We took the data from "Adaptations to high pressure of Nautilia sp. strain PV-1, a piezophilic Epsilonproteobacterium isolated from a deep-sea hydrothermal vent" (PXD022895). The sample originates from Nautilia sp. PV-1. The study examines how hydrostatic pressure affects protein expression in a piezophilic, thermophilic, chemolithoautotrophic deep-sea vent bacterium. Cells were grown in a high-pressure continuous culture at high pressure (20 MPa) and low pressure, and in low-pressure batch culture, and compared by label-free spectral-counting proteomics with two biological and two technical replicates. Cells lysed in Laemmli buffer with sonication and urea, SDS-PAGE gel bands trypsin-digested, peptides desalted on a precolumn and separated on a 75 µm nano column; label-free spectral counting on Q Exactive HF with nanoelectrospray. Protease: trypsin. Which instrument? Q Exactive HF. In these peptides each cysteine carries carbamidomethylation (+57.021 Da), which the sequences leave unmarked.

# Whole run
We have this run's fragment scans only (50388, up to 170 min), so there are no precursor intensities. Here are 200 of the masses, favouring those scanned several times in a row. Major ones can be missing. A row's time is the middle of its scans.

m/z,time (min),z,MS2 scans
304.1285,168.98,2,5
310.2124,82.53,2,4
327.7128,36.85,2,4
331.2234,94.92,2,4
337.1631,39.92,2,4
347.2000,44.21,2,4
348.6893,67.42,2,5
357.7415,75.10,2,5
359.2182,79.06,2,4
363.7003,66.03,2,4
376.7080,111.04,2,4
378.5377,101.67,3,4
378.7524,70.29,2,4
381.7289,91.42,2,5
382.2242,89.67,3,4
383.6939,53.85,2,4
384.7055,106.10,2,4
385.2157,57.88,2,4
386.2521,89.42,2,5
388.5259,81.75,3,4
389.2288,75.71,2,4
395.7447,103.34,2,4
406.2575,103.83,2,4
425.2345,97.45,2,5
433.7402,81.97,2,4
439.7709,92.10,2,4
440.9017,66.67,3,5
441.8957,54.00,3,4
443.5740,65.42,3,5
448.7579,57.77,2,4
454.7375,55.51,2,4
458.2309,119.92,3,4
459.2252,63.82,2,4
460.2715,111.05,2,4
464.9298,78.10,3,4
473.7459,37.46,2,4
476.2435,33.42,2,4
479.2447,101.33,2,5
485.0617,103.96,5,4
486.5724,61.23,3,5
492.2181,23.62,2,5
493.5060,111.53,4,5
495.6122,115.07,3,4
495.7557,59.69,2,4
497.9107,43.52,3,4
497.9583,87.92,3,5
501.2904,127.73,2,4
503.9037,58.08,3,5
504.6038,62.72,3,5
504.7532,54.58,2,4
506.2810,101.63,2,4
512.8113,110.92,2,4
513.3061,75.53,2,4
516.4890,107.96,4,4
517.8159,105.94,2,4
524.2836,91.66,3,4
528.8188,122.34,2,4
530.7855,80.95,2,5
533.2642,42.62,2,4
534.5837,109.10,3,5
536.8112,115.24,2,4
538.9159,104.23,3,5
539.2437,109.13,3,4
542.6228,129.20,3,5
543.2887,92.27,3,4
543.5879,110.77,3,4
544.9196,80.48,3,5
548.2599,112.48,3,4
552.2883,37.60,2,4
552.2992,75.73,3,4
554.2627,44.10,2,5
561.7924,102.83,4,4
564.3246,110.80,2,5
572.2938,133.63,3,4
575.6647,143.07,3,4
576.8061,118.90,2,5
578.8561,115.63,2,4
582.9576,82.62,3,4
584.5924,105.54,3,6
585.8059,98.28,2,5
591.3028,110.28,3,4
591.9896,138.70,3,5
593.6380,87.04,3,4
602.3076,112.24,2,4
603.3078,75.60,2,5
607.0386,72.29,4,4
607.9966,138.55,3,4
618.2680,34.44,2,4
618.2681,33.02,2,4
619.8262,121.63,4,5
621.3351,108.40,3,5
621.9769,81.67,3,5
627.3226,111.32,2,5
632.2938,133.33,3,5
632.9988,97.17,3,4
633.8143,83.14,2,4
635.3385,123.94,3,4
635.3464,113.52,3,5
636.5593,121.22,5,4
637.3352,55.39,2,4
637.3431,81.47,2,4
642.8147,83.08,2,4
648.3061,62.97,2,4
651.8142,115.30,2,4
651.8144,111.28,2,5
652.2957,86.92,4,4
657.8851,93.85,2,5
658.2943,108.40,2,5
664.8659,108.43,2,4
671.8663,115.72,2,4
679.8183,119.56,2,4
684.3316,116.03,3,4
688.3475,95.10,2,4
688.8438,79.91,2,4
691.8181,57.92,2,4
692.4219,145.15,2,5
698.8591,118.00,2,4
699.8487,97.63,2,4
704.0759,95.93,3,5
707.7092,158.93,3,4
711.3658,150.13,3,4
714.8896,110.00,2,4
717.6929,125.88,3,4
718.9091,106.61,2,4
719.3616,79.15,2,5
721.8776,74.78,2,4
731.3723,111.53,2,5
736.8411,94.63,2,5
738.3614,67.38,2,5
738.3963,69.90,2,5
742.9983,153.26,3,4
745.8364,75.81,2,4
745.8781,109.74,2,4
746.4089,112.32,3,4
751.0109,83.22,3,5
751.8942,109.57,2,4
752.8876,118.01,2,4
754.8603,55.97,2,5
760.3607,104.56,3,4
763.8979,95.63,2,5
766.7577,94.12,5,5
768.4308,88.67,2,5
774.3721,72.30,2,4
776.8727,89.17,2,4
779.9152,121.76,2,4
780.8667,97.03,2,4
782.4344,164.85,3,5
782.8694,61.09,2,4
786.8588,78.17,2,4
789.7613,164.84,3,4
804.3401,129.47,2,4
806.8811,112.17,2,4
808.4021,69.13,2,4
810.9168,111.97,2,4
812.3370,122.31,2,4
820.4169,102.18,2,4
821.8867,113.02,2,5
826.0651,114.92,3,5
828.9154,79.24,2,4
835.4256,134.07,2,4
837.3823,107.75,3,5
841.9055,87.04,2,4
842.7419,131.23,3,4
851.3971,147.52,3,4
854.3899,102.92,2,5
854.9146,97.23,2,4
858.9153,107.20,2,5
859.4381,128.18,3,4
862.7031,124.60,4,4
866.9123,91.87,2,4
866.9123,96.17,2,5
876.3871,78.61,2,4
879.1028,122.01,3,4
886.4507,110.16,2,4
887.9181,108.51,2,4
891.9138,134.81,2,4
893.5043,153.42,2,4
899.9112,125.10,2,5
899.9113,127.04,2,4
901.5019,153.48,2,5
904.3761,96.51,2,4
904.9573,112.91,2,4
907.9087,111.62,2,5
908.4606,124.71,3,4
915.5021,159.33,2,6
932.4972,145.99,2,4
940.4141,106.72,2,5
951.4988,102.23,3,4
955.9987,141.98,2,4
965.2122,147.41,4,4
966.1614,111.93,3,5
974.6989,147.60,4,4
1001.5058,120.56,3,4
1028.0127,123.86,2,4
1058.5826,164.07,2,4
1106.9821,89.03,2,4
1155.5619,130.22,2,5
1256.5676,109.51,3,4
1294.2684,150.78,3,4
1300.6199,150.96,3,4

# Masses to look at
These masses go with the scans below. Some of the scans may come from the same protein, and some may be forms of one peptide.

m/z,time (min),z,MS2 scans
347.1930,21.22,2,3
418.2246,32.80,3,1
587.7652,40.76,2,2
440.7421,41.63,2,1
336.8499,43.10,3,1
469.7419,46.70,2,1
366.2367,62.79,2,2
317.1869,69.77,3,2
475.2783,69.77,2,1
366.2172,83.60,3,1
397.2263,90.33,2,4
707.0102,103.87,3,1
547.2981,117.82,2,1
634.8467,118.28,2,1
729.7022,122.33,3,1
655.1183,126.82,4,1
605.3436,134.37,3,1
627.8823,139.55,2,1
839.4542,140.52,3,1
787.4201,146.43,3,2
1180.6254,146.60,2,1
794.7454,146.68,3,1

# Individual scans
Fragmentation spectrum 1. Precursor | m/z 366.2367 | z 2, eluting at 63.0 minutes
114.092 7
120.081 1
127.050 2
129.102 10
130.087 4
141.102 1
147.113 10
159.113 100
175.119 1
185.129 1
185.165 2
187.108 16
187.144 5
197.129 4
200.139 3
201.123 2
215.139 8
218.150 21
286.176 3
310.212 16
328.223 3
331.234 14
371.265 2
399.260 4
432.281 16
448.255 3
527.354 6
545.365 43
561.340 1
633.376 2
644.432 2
ID: SVLTLAK
Confidence: confident
From: ATPase associated with various cellular activities, AAA_3 (NAMH_0439, B9L899, Nautilia profundicola)
Fragment ions: a(2) (159.11); y(5) (545.37); y(2) (218.15); internal LTL-H2O (310.21); b(2) (187.11); y(4) (432.28); y(3) (331.23); y(1) (147.11); y(1)-H2O (129.10); internal LT (215.14); y(5)-H2O (527.35); internal LT-CO (187.14); internal LTLA (399.26); internal LT-H2O (197.13); y(1)-NH3 (130.09); y(2)-H2O (200.14); internal LTL (328.22); internal TLA (286.18); y(6) (644.43); y(2)-NH3 (201.12); internal LA (185.13)

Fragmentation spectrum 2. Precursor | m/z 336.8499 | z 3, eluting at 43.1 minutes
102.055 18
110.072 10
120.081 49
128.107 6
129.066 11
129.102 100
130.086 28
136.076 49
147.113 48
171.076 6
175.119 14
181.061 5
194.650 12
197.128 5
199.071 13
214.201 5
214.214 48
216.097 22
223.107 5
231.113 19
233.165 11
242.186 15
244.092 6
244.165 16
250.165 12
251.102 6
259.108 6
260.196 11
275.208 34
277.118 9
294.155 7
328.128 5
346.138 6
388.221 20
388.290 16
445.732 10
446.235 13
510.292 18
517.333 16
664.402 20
ID: TNEFEIKK
Confidence: confident
From: ATPase associated with various cellular activities, AAA_3 (NAMH_0439, B9L899, Nautilia profundicola)
Fragment ions: y(1)-H2O (129.10); immonium F (120.08); y(1) (147.11); y(2) (275.21); y(1)-NH3 (130.09); b(2) (216.10); y(6)-H2O(2+) (388.22); y(5) (664.40); immonium E (102.06); y(3) (388.29); y(4) (517.33); internal IK (242.19); b(2)-NH3 (199.07); y(3)(2+) (194.65); y(4)-H2O(2+) (250.17); y(7)-NH3(2+) (445.73); internal EF (277.12); internal EF-H2O (259.11); internal NE (244.09)

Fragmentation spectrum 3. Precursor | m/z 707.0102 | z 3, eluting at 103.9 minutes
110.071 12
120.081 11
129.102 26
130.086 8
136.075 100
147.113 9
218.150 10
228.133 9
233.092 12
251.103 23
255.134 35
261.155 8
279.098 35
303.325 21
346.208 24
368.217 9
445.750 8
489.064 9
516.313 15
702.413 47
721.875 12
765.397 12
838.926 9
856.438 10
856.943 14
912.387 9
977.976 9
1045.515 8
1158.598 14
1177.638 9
ID: YDYFSAGHSSTSISVAVGAAK at M+1
Confidence: confident
From: 1-deoxy-D-xylulose-5-phosphate synthase (dxs, B9LA37, Nautilia profundicola)
Fragment ions: immonium Y (136.08); y(8) (702.41); b(2) (279.10); y(1)-H2O (129.10); y(4) (346.21); a(2) (251.10); y(6) (516.31); y(16)(2+) (721.88); immonium H (110.07); y(17)(2+) (765.40); immonium F (120.08); y(2) (218.15); y(13) (1177.64); y(20)(2+) (977.98); y(18)(2+) (838.93); internal AVG (228.13); y(1) (147.11); y(1)-NH3 (130.09)

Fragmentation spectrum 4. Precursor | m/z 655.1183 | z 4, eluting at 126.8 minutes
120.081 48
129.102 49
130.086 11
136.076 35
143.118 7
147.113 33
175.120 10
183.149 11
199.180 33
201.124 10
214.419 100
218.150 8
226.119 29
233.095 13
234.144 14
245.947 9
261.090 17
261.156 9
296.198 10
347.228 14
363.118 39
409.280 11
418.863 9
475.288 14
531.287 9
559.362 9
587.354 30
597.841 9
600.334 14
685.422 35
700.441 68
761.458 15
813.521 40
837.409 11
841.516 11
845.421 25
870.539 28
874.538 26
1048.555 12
ID: KYPVVIILNDNEM[+15.9949]SIGKPIGALSK at M+2
Confidence: fairly confident
From: 1-deoxy-D-xylulose-5-phosphate synthase (dxs, B9LA37, Nautilia profundicola)
Fragment ions: b(6) (700.44); y(1)-H2O (129.10); b(7) (813.52); y(7) (685.42); immonium Y (136.08); y(1) (147.11); b(5) (587.35); y(9) (870.54); y(16)(2+) (845.42); y(2) (234.14); y(5) (475.29); y(3) (347.23); internal PVVI (409.28); y(1)-NH3 (130.09); internal PVV (296.20); y(4)-NH3(2+) (201.12); a(5) (559.36)

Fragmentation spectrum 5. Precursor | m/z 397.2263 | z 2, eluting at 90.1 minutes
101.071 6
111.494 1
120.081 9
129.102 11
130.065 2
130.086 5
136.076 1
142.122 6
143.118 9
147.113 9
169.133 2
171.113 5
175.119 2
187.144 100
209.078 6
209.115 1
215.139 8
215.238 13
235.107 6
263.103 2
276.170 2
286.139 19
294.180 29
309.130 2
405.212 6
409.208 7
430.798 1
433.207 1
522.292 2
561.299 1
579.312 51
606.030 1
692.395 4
ID: TIGLDFK
Confidence: confident
From: ATPase associated with various cellular activities, AAA_3 (NAMH_0439, B9L899, Nautilia profundicola)
Fragment ions: a(2) (187.14); y(5) (579.31); y(2) (294.18); internal GLD (286.14); y(1)-H2O (129.10); y(1) (147.11); internal IG-CO (143.12); immonium F (120.08); b(2) (215.14); y(3) (409.21); internal DF-CO (235.11); y(1)-NH3 (130.09); internal IG (171.11); y(6) (692.40); y(4) (522.29); y(2)-H2O (276.17); internal DF (263.10); internal GLDF (433.21); y(5)-H2O (561.30)

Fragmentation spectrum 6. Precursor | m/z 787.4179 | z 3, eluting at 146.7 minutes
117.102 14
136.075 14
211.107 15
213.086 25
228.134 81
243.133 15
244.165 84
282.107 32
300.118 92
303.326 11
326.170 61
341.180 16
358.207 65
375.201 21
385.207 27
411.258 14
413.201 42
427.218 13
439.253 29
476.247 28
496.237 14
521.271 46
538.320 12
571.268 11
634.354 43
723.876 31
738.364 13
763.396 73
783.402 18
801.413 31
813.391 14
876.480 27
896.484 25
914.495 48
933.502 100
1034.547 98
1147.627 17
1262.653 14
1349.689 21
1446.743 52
ID: VQFTPDLLPSDITGIEIYNPK
Confidence: confident
From: ATPase associated with various cellular activities, AAA_3 (NAMH_0439, B9L899, Nautilia profundicola)
Fragment ions: y(8) (933.50); y(9) (1034.55); internal PSD (300.12); y(2) (244.17); b(2) (228.13); y(6) (763.40); y(3) (358.21); internal PDL (326.17); y(13) (1446.74); b(8) (914.50); y(4) (521.27); y(5) (634.35); internal LPSD (413.20); internal PSD-H2O (282.11); y(13)(2+) (723.88); b(7) (801.41); internal PDLL (439.25); b(4) (476.25); y(7) (876.48); b(8)-H2O (896.48); internal PD (213.09); y(12) (1349.69); b(3) (375.20); b(7)-H2O (783.40); y(10) (1147.63); y(3)-NH3 (341.18); b(2)-NH3 (211.11); internal IE (243.13); immonium Y (136.08); y(11) (1262.65); internal LLPS (411.26); internal TPDL (427.22); internal PSDITG (571.27)

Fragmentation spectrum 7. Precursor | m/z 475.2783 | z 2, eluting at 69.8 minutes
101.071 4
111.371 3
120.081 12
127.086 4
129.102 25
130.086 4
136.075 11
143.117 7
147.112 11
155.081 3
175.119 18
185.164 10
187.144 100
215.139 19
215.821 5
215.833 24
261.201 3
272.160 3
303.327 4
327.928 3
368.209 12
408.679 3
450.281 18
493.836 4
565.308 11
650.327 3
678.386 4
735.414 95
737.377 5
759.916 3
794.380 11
Against scan 5, the neutral mass is about 156.10 Da heavier. Shared peaks include scan 5's b(2). Shifted by that mass: scan 5's y(2) to 450.28 (y(3) here), y(3) to 565.31 (y(4) here), y(4) to 678.39 (y(5) here), y(5) to 735.41 (y(6) here).
ID: TIGLDFKR
Confidence: confident
From: ATPase associated with various cellular activities, AAA_3 (NAMH_0439, B9L899, Nautilia profundicola)
Fragment ions: a(2) (187.14); y(6) (735.41); b(2) (215.14); y(3) (450.28); y(1) (175.12); immonium F (120.08); y(6)(2+) (368.21); y(4) (565.31); y(5) (678.39); b(3) (272.16)

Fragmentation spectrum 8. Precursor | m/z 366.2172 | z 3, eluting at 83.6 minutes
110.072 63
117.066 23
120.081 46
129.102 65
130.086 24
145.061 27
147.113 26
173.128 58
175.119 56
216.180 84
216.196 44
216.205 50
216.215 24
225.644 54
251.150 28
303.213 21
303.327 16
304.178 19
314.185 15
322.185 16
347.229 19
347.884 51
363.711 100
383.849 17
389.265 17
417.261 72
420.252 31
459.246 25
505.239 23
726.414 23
ID: GSLIHEISIK
Confidence: fairly confident
From: Nickel-dependent hydrogenase, large subunit (NAMH_0573, B9L8N1, Nautilia profundicola)
Fragment ions: y(6)(2+) (363.71); y(1)-H2O (129.10); immonium H (110.07); y(7)(2+) (420.25); b(2) (145.06); y(1) (147.11); y(1)-NH3 (130.09); a(2) (117.07); y(6) (726.41); y(3) (347.23)

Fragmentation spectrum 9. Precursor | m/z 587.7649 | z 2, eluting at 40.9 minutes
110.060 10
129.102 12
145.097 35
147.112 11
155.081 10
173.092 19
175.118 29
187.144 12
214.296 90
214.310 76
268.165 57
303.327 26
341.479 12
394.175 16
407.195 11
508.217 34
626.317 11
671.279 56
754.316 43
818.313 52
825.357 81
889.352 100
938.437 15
ID: ATIAM[+15.9949]YNCSK
Confidence: confident
From: ATPase associated with various cellular activities, AAA_3 (NAMH_0439, B9L899, Nautilia profundicola)
Fragment ions: y(7) (889.35); y(7)-CH4SO (825.36); b(3)-H2O (268.17); y(5) (671.28); y(6) (818.31); y(6)-CH4SO (754.32); a(2) (145.10); y(4) (508.22); b(2) (173.09); y(3) (394.18); y(8)-CH4SO (938.44); y(1)-H2O (129.10); y(1) (147.11); b(2)-H2O (155.08)

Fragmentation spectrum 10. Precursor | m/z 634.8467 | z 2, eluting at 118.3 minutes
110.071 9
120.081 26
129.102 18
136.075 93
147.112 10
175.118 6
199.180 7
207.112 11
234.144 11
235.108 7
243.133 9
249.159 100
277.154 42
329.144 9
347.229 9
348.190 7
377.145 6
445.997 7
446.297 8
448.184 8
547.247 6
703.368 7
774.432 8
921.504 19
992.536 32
ID: LYAFNDVVISK
Confidence: confident
From: NAD kinase (nadK, B9L9Y2, Nautilia profundicola)
Fragment ions: a(2) (249.16); immonium Y (136.08); b(2) (277.15); y(9) (992.54); immonium F (120.08); y(8) (921.50); y(1)-H2O (129.10); y(2) (234.14); internal YA-CO (207.11); y(1) (147.11); y(3) (347.23); internal NDV (329.14); internal AFND (448.18); y(7) (774.43); y(4) (446.30); internal YA (235.11); b(3) (348.19); internal FND (377.15)

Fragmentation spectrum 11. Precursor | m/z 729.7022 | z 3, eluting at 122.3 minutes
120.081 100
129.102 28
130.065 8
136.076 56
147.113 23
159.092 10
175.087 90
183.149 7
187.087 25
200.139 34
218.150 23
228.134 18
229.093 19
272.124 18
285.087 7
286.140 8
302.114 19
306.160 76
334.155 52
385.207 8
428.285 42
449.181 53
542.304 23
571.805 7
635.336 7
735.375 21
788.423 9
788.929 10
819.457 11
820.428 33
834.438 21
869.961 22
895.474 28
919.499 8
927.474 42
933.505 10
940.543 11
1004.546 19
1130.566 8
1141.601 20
ID: FWDVGIAEQHAVTSM[+15.9949]APLAK
Confidence: confident
From: 1-deoxy-D-xylulose-5-phosphate synthase (dxs, B9LA37, Nautilia profundicola)
Fragment ions: immonium F (120.08); a(2) (306.16); b(3) (449.18); b(2) (334.16); y(4) (428.29); y(18)(2+) (927.47); y(2)-H2O (200.14); y(16)(2+) (820.43); y(1)-H2O (129.10); y(18)-CH4SO(2+) (895.47); y(1) (147.11); y(2) (218.15); y(17)(2+) (869.96); y(14)(2+) (735.38); y(8) (834.44); y(11) (1141.60); y(10) (1004.55); internal WD (302.11); internal DVG (272.12); y(10)-CH4SO (940.54); y(16)-CH4SO(2+) isotope (788.93); immonium W (159.09); y(9) (933.51); y(16)-CH4SO(2+) (788.42); internal DVGI (385.21); y(12)(2+) (635.34)

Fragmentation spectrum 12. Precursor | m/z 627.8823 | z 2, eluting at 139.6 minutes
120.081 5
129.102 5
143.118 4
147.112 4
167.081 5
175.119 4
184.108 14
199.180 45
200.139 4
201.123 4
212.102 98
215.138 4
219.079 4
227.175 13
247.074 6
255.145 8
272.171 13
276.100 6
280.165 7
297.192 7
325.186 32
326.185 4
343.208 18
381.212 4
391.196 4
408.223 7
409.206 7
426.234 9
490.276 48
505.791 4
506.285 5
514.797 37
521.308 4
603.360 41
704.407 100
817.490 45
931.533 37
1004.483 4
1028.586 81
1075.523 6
ID: ILPNITIFAPR
Confidence: confident
From: 1-deoxy-D-xylulose-5-phosphate synthase (dxs, B9LA37, Nautilia profundicola)
Fragment ions: y(6) (704.41); internal PN (212.10); y(9) (1028.59); y(4) (490.28); y(7) (817.49); a(2) (199.18); y(5) (603.36); y(9)(2+) (514.80); y(8) (931.53); internal LPN (325.19); y(3) (343.21); internal PN-CO (184.11); y(2) (272.17); b(2) (227.18); internal PNIT (426.23); y(2)-NH3 (255.15); immonium F (120.08); y(9)-NH3(2+) (506.29); y(1) (175.12); y(3)-NH3 (326.19); internal IT (215.14); y(9)-H2O(2+) (505.79)

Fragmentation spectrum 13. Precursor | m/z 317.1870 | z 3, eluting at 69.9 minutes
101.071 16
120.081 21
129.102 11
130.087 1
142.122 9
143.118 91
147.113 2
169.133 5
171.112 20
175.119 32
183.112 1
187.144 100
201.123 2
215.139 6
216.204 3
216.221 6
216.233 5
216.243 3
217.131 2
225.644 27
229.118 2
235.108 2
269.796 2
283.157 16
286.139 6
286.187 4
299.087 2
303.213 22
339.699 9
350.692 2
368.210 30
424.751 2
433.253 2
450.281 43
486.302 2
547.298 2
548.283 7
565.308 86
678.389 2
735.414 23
The same neutral mass as scan 7, at another charge and at about the same time. The peaks in common include scan 7's b(2), y(1), y(3), y(4), y(5), y(6) and y(6)(2+).
ID: TIGLDFKR
Confidence: confident
From: ATPase associated with various cellular activities, AAA_3 (NAMH_0439, B9L899, Nautilia profundicola)
Fragment ions: a(2) (187.14); internal IG-CO (143.12); y(4) (565.31); y(3) (450.28); y(1) (175.12); y(6)(2+) (368.21); y(3)(2+) (225.64); y(6) (735.41); y(2) (303.21); immonium F (120.08); internal IG (171.11); y(4)(2+) (283.16); y(5)(2+) (339.70); y(4)-NH3 (548.28); internal GLD (286.14); b(2) (215.14); y(2)-NH3 (286.19); internal LD (229.12); y(4)-H2O (547.30); internal LD-CO (201.12); y(3)-NH3(2+) (217.13); y(5) (678.39); y(7)(2+) (424.75); y(3)-NH3 (433.25)

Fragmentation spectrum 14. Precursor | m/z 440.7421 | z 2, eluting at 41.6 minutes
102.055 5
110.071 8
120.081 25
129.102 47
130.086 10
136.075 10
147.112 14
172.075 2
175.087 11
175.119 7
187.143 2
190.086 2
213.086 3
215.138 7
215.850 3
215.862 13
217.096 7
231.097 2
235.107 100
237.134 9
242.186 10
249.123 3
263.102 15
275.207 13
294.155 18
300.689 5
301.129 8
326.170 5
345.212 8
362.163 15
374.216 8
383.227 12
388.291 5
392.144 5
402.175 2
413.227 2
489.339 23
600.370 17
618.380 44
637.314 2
ID: DFETLKK
Confidence: confident
From: 1-deoxy-D-xylulose-5-phosphate synthase (dxs, B9LA37, Nautilia profundicola)
Fragment ions: a(2) (235.11); y(1)-H2O (129.10); y(5) (618.38); immonium F (120.08); y(4) (489.34); y(5)-H2O (600.37); b(2) (263.10); y(1) (147.11); y(2) (275.21); y(6)(2+) (383.23); internal LK (242.19); y(1)-NH3 (130.09); internal TL (215.14); immonium E (102.06); y(3) (388.29); y(5)-H2O(2+) (300.69); b(3) (392.14); internal ET-H2O (213.09); internal TL-CO (187.14); internal ET (231.10)

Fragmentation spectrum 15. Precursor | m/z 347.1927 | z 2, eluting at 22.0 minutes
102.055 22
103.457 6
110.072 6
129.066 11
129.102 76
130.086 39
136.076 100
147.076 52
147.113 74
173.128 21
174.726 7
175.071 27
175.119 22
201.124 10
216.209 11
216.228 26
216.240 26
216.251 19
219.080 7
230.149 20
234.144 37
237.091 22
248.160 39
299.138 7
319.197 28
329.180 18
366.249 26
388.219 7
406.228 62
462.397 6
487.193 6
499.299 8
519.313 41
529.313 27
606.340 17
ID: SSLSATK
Confidence: confident
From: 1-deoxy-D-xylulose-5-phosphate synthase (dxs, B9LA37, Nautilia profundicola)
Fragment ions: y(1)-H2O (129.10); y(1) (147.11); y(4) (406.23); a(2) (147.08); y(5) (519.31); y(1)-NH3 (130.09); y(2) (248.16); y(3) (319.20); b(2) (175.07); internal SL-CO (173.13); y(2)-H2O (230.15); y(6) (606.34); internal SL (201.12); y(4)-H2O (388.22)

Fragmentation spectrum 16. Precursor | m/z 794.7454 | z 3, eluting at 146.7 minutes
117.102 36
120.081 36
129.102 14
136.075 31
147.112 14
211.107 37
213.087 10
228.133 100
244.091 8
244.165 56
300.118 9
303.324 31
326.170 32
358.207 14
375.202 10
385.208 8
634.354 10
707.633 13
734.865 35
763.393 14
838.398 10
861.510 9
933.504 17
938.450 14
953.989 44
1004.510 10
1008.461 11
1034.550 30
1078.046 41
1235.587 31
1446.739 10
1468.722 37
Compared with scan 6, the neutral mass is about 21.98 Da heavier. Recurring here: scan 6's b(2), b(3), y(2), y(3), y(5), y(6), y(8) and y(9). Shifted by that mass, divided by the ion's charge: scan 6's y(13) to 1468.72, y(13)(2+) to 734.87.
ID: VQFTPDLLPSDITGIEIYNPK and a sodium ion in place of a proton (+21.982 Da), position not fixed by the fragments
Confidence: fairly confident
From: ATPase associated with various cellular activities, AAA_3 (NAMH_0439, B9L899, Nautilia profundicola)
Fragment ions: b(2) (228.13); y(2) (244.17); y(17)(2+) (953.99); y(19)(2+) (1078.05); b(2)-NH3 (211.11); y(13) (1468.72); immonium F (120.08); y(13)(2+) (734.87); internal PDL (326.17); immonium Y (136.08); b(11) (1235.59); y(9) (1034.55); y(8) (933.50); y(3) (358.21); y(1) (147.11); y(6) (763.39); y(1)-H2O (129.10); b(3) (375.20); y(5) (634.35); y(18)(2+) (1004.51); internal PD (213.09)

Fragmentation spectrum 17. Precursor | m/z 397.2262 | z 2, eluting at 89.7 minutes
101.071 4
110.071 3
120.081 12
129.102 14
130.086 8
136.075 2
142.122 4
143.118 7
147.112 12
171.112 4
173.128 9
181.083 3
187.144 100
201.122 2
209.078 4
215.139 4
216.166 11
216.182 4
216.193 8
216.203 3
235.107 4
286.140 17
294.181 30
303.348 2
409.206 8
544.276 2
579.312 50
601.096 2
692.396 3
Same precursor as scan 5 and at about the same time. The peaks in common include scan 5's b(2), y(1), y(2), y(3), y(5) and y(6).
ID: TIGLDFK
Confidence: fairly confident
From: ATPase associated with various cellular activities, AAA_3 (NAMH_0439, B9L899, Nautilia profundicola)
Fragment ions: a(2) (187.14); y(5) (579.31); y(2) (294.18); internal GLD (286.14); y(1)-H2O (129.10); y(1) (147.11); immonium F (120.08); y(3) (409.21); y(1)-NH3 (130.09); internal IG-CO (143.12); internal IG (171.11); b(2) (215.14); y(6) (692.40)

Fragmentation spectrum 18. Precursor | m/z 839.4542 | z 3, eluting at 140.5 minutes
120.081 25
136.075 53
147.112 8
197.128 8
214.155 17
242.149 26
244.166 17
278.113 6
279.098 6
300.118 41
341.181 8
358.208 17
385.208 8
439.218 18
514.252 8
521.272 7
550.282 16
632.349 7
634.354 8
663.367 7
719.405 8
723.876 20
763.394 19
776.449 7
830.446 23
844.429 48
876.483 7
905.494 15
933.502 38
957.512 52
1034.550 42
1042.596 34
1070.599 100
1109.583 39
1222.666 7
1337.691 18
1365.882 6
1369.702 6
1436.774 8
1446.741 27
Relative to scan 6, the neutral mass is about 156.11 Da heavier. Recurring here: scan 6's y(4), y(5), y(6), y(7), y(8), y(9), y(13) and y(13)(2+). Moved by the same mass: scan 6's b(4) to 632.35 (b(5) here), b(7) to 957.51 (b(8) here), b(8) to 1070.60 (b(9) here).
ID: RVQFTPDLLPSDITGIEIYNPK
Confidence: confident
From: ATPase associated with various cellular activities, AAA_3 (NAMH_0439, B9L899, Nautilia profundicola)
Fragment ions: b(9) (1070.60); immonium Y (136.08); b(8) (957.51); b(7) (844.43); y(9) (1034.55); internal PSD (300.12); y(8) (933.50); a(9) (1042.60); y(13) (1446.74); b(2)-NH3(2+) (120.08); y(13)(2+) (723.88); y(6) (763.39); y(3) (358.21); y(2) (244.17); internal PSDIT (514.25); y(1) (147.11); y(3)-NH3 (341.18); y(5) (634.35); y(7) (876.48); y(4) (521.27); b(5) (632.35); b(12) (1369.70); internal YN (278.11)

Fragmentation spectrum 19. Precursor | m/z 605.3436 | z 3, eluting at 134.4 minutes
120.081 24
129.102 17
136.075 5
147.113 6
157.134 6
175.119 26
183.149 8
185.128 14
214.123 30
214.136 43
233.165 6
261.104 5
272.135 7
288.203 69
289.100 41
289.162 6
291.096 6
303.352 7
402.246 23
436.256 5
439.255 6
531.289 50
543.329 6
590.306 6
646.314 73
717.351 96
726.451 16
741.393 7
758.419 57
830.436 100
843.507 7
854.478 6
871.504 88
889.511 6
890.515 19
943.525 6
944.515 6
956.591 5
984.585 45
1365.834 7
ID: K[+14.0157]GPVFTNLLLADEINR
Confidence: doubtful
From: ATPase associated with various cellular activities, AAA_3 (NAMH_0439, B9L899, Nautilia profundicola), if the peptide is right
Fragment ions: y(7) (830.44); y(6) (717.35); b(8) (871.50); y(5) (646.31); b(7) (758.42); y(4) (531.29); b(9) (984.59); y(1) (175.12); immonium F (120.08); y(3) (402.25); internal LA (185.13); a(8) (843.51); y(2)-NH3 (272.14); b(7)-NH3 (741.39); b(8)-NH3 (854.48); y(2) (289.16); b(5) (543.33); y(8) (943.53); internal LA-CO (157.13); a(9) (956.59); b(8)(2+) (436.26)

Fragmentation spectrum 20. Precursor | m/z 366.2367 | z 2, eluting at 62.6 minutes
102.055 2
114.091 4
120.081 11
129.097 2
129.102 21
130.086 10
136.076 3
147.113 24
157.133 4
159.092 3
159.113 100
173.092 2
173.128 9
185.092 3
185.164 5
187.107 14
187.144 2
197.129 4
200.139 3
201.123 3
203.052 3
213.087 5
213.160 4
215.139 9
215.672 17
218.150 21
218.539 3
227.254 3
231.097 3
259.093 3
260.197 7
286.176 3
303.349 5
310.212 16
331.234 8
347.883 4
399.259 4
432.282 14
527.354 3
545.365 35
Same precursor as scan 1 and at about the same time. The peaks in common include that scan's b(2), y(1), y(2), y(3), y(4) and y(5).
ID: SVLTLAK
Confidence: confident
From: ATPase associated with various cellular activities, AAA_3 (NAMH_0439, B9L899, Nautilia profundicola)
Fragment ions: a(2) (159.11); y(5) (545.37); y(1) (147.11); y(2) (218.15); y(1)-H2O (129.10); y(4) (432.28); b(2) (187.11); y(1)-NH3 (130.09); internal LT (215.14); y(3) (331.23); internal VL-CO (185.16); internal LT-H2O (197.13); internal VL (213.16); internal LTLA (399.26); y(2)-NH3 (201.12); y(5)-H2O (527.35); internal TLA (286.18); y(2)-H2O (200.14); internal LT-CO (187.14)

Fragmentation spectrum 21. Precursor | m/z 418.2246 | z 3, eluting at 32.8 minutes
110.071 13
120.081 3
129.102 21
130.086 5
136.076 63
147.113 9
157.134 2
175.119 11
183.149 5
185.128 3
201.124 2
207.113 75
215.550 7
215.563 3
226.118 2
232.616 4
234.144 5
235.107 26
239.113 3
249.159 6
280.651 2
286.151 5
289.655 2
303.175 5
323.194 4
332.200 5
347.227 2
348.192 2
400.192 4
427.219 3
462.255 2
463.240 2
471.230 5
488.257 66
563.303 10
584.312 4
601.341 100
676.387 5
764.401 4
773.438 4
ID: not identified

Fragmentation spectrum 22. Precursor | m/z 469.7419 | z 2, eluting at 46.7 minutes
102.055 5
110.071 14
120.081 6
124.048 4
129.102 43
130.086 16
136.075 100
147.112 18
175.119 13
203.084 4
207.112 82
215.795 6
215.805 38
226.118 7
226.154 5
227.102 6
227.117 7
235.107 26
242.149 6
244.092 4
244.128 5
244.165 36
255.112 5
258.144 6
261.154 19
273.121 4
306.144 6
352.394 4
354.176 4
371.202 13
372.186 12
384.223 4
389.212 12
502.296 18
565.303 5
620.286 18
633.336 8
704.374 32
ID: AYAMIQNK
Confidence: confident
From: ATPase associated with various cellular activities, AAA_3 (NAMH_0439, B9L899, Nautilia profundicola)
Fragment ions: immonium Y (136.08); a(2) (207.11); y(1)-H2O (129.10); y(6) (704.37); b(2) (235.11); y(2) (261.15); y(1) (147.11); y(4) (502.30); y(1)-NH3 (130.09); y(3)-H2O (371.20); y(3) (389.21); y(3)-NH3 (372.19); y(5) (633.34); internal IQ (242.15); b(3) (306.14); y(2)-NH3 (244.13); internal AM (203.08)

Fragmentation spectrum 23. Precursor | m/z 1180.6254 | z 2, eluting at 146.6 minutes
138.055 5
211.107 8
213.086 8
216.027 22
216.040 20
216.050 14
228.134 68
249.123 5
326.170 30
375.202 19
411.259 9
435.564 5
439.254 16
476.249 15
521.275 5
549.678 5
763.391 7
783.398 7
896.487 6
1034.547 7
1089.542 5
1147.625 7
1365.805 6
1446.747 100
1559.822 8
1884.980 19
Same neutral mass as scan 6, in a different charge state and at about the same time. Recurring here: that scan's b(2), b(3), b(4), y(4), y(6), y(9), y(10) and y(13).
ID: VQFTPDLLPSDITGIEIYNPK
Confidence: fairly confident
From: ATPase associated with various cellular activities, AAA_3 (NAMH_0439, B9L899, Nautilia profundicola)
Fragment ions: y(13) (1446.75); b(2) (228.13); internal PDL (326.17); b(3) (375.20); y(17) (1884.98); internal PDLL (439.25); b(4) (476.25); internal LLPS (411.26); y(14) (1559.82); internal PD (213.09); b(2)-NH3 (211.11); b(7)-H2O (783.40); y(10) (1147.63); y(9) (1034.55); y(6) (763.39); b(8)-H2O (896.49); y(4) (521.28); internal FT (249.12)

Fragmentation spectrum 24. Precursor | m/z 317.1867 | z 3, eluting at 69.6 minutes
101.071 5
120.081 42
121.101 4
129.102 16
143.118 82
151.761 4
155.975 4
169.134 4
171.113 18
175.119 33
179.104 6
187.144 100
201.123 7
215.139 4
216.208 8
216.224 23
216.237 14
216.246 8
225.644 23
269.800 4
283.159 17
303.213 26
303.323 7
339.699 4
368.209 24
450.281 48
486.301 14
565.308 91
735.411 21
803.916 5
Same precursor as scan 13 and at about the same time. Shared peaks include scan 13's y(2), y(3), y(3)(2+), y(4), y(4)(2+), y(5)(2+), y(6) and y(6)(2+).
ID: TIGLDFKR
Confidence: confident
From: ATPase associated with various cellular activities, AAA_3 (NAMH_0439, B9L899, Nautilia profundicola)
Fragment ions: a(2) (187.14); y(4) (565.31); internal IG-CO (143.12); y(3) (450.28); immonium F (120.08); y(1) (175.12); y(2) (303.21); y(6)(2+) (368.21); y(3)(2+) (225.64); y(6) (735.41); internal IG (171.11); y(4)(2+) (283.16); y(5)(2+) (339.70); b(2) (215.14)

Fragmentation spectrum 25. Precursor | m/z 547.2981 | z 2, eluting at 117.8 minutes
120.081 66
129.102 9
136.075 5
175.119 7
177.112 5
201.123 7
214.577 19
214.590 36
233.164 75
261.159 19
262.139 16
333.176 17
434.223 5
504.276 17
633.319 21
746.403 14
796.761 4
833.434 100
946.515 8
ID: FLSLEEISR
Confidence: confident
From: Prokaryotic N-terminal methylation motif domain protein (NAMH_0835, B9L9D0, Nautilia profundicola)
Fragment ions: y(7) (833.43); a(2) (233.16); immonium F (120.08); y(5) (633.32); b(2) (261.16); y(4) (504.28); y(6) (746.40); y(8) (946.52); internal LS (201.12); y(1) (175.12)

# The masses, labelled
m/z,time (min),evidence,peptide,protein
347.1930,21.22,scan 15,SSLSATK,dxs
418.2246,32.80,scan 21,not assigned,-
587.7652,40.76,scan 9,ATIAM[+15.9949]YNCSK,"ATPase associated with various cellular activities, AAA_3 (B9L899)"
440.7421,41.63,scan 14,DFETLKK,dxs
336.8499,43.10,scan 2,TNEFEIKK,"ATPase associated with various cellular activities, AAA_3 (B9L899)"
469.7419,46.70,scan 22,AYAMIQNK,"ATPase associated with various cellular activities, AAA_3 (B9L899)"
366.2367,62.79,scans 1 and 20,SVLTLAK,"ATPase associated with various cellular activities, AAA_3 (B9L899)"
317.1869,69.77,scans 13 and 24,TIGLDFKR,"ATPase associated with various cellular activities, AAA_3 (B9L899)"
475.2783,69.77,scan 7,TIGLDFKR,"ATPase associated with various cellular activities, AAA_3 (B9L899)"
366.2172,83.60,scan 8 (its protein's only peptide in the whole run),GSLIHEISIK,"Nickel-dependent hydrogenase, large subunit (B9L8N1) (rests on one peptide)"
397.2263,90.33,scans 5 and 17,TIGLDFK,"ATPase associated with various cellular activities, AAA_3 (B9L899)"
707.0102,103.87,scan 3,YDYFSAGHSSTSISVAVGAAK at M+1,dxs
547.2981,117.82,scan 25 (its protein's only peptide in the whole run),FLSLEEISR,Prokaryotic N-terminal methylation motif domain protein (B9L9D0) (rests on one peptide)
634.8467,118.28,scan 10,LYAFNDVVISK,nadK
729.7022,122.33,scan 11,FWDVGIAEQHAVTSM[+15.9949]APLAK,dxs
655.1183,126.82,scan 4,KYPVVIILNDNEM[+15.9949]SIGKPIGALSK at M+2,dxs
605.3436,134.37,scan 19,K[+14.0157]GPVFTNLLLADEINR (only a guess),"ATPase associated with various cellular activities, AAA_3 (B9L899), if the peptide is right"
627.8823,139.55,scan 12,ILPNITIFAPR,dxs
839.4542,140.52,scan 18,RVQFTPDLLPSDITGIEIYNPK,"ATPase associated with various cellular activities, AAA_3 (B9L899)"
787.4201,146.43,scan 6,VQFTPDLLPSDITGIEIYNPK,"ATPase associated with various cellular activities, AAA_3 (B9L899)"
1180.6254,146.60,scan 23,VQFTPDLLPSDITGIEIYNPK,"ATPase associated with various cellular activities, AAA_3 (B9L899)"
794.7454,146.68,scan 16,VQFTPDLLPSDITGIEIYNPK with a sodium ion in place of a proton (+21.982 Da); the site is not settled,"ATPase associated with various cellular activities, AAA_3 (B9L899)"

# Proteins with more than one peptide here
- Scans 1, 2, 5, 6, 7, 9, 13, 16, 17, 18, 20, 22, 23 and 24: 8 peptides of ATPase associated with various cellular activities, AAA_3 (NAMH_0439, B9L899, Nautilia profundicola). These scans cover residues 58-101 and 256-273 of its 320 residues. Scan 19 may belong here too.
- Scans 3, 4, 11, 12, 14 and 15: 6 peptides of 1-deoxy-D-xylulose-5-phosphate synthase (dxs, B9LA37, Nautilia profundicola). These scans cover residues 99-119, 155-178, 297-303, 343-362 and 422-439 of its 604 residues.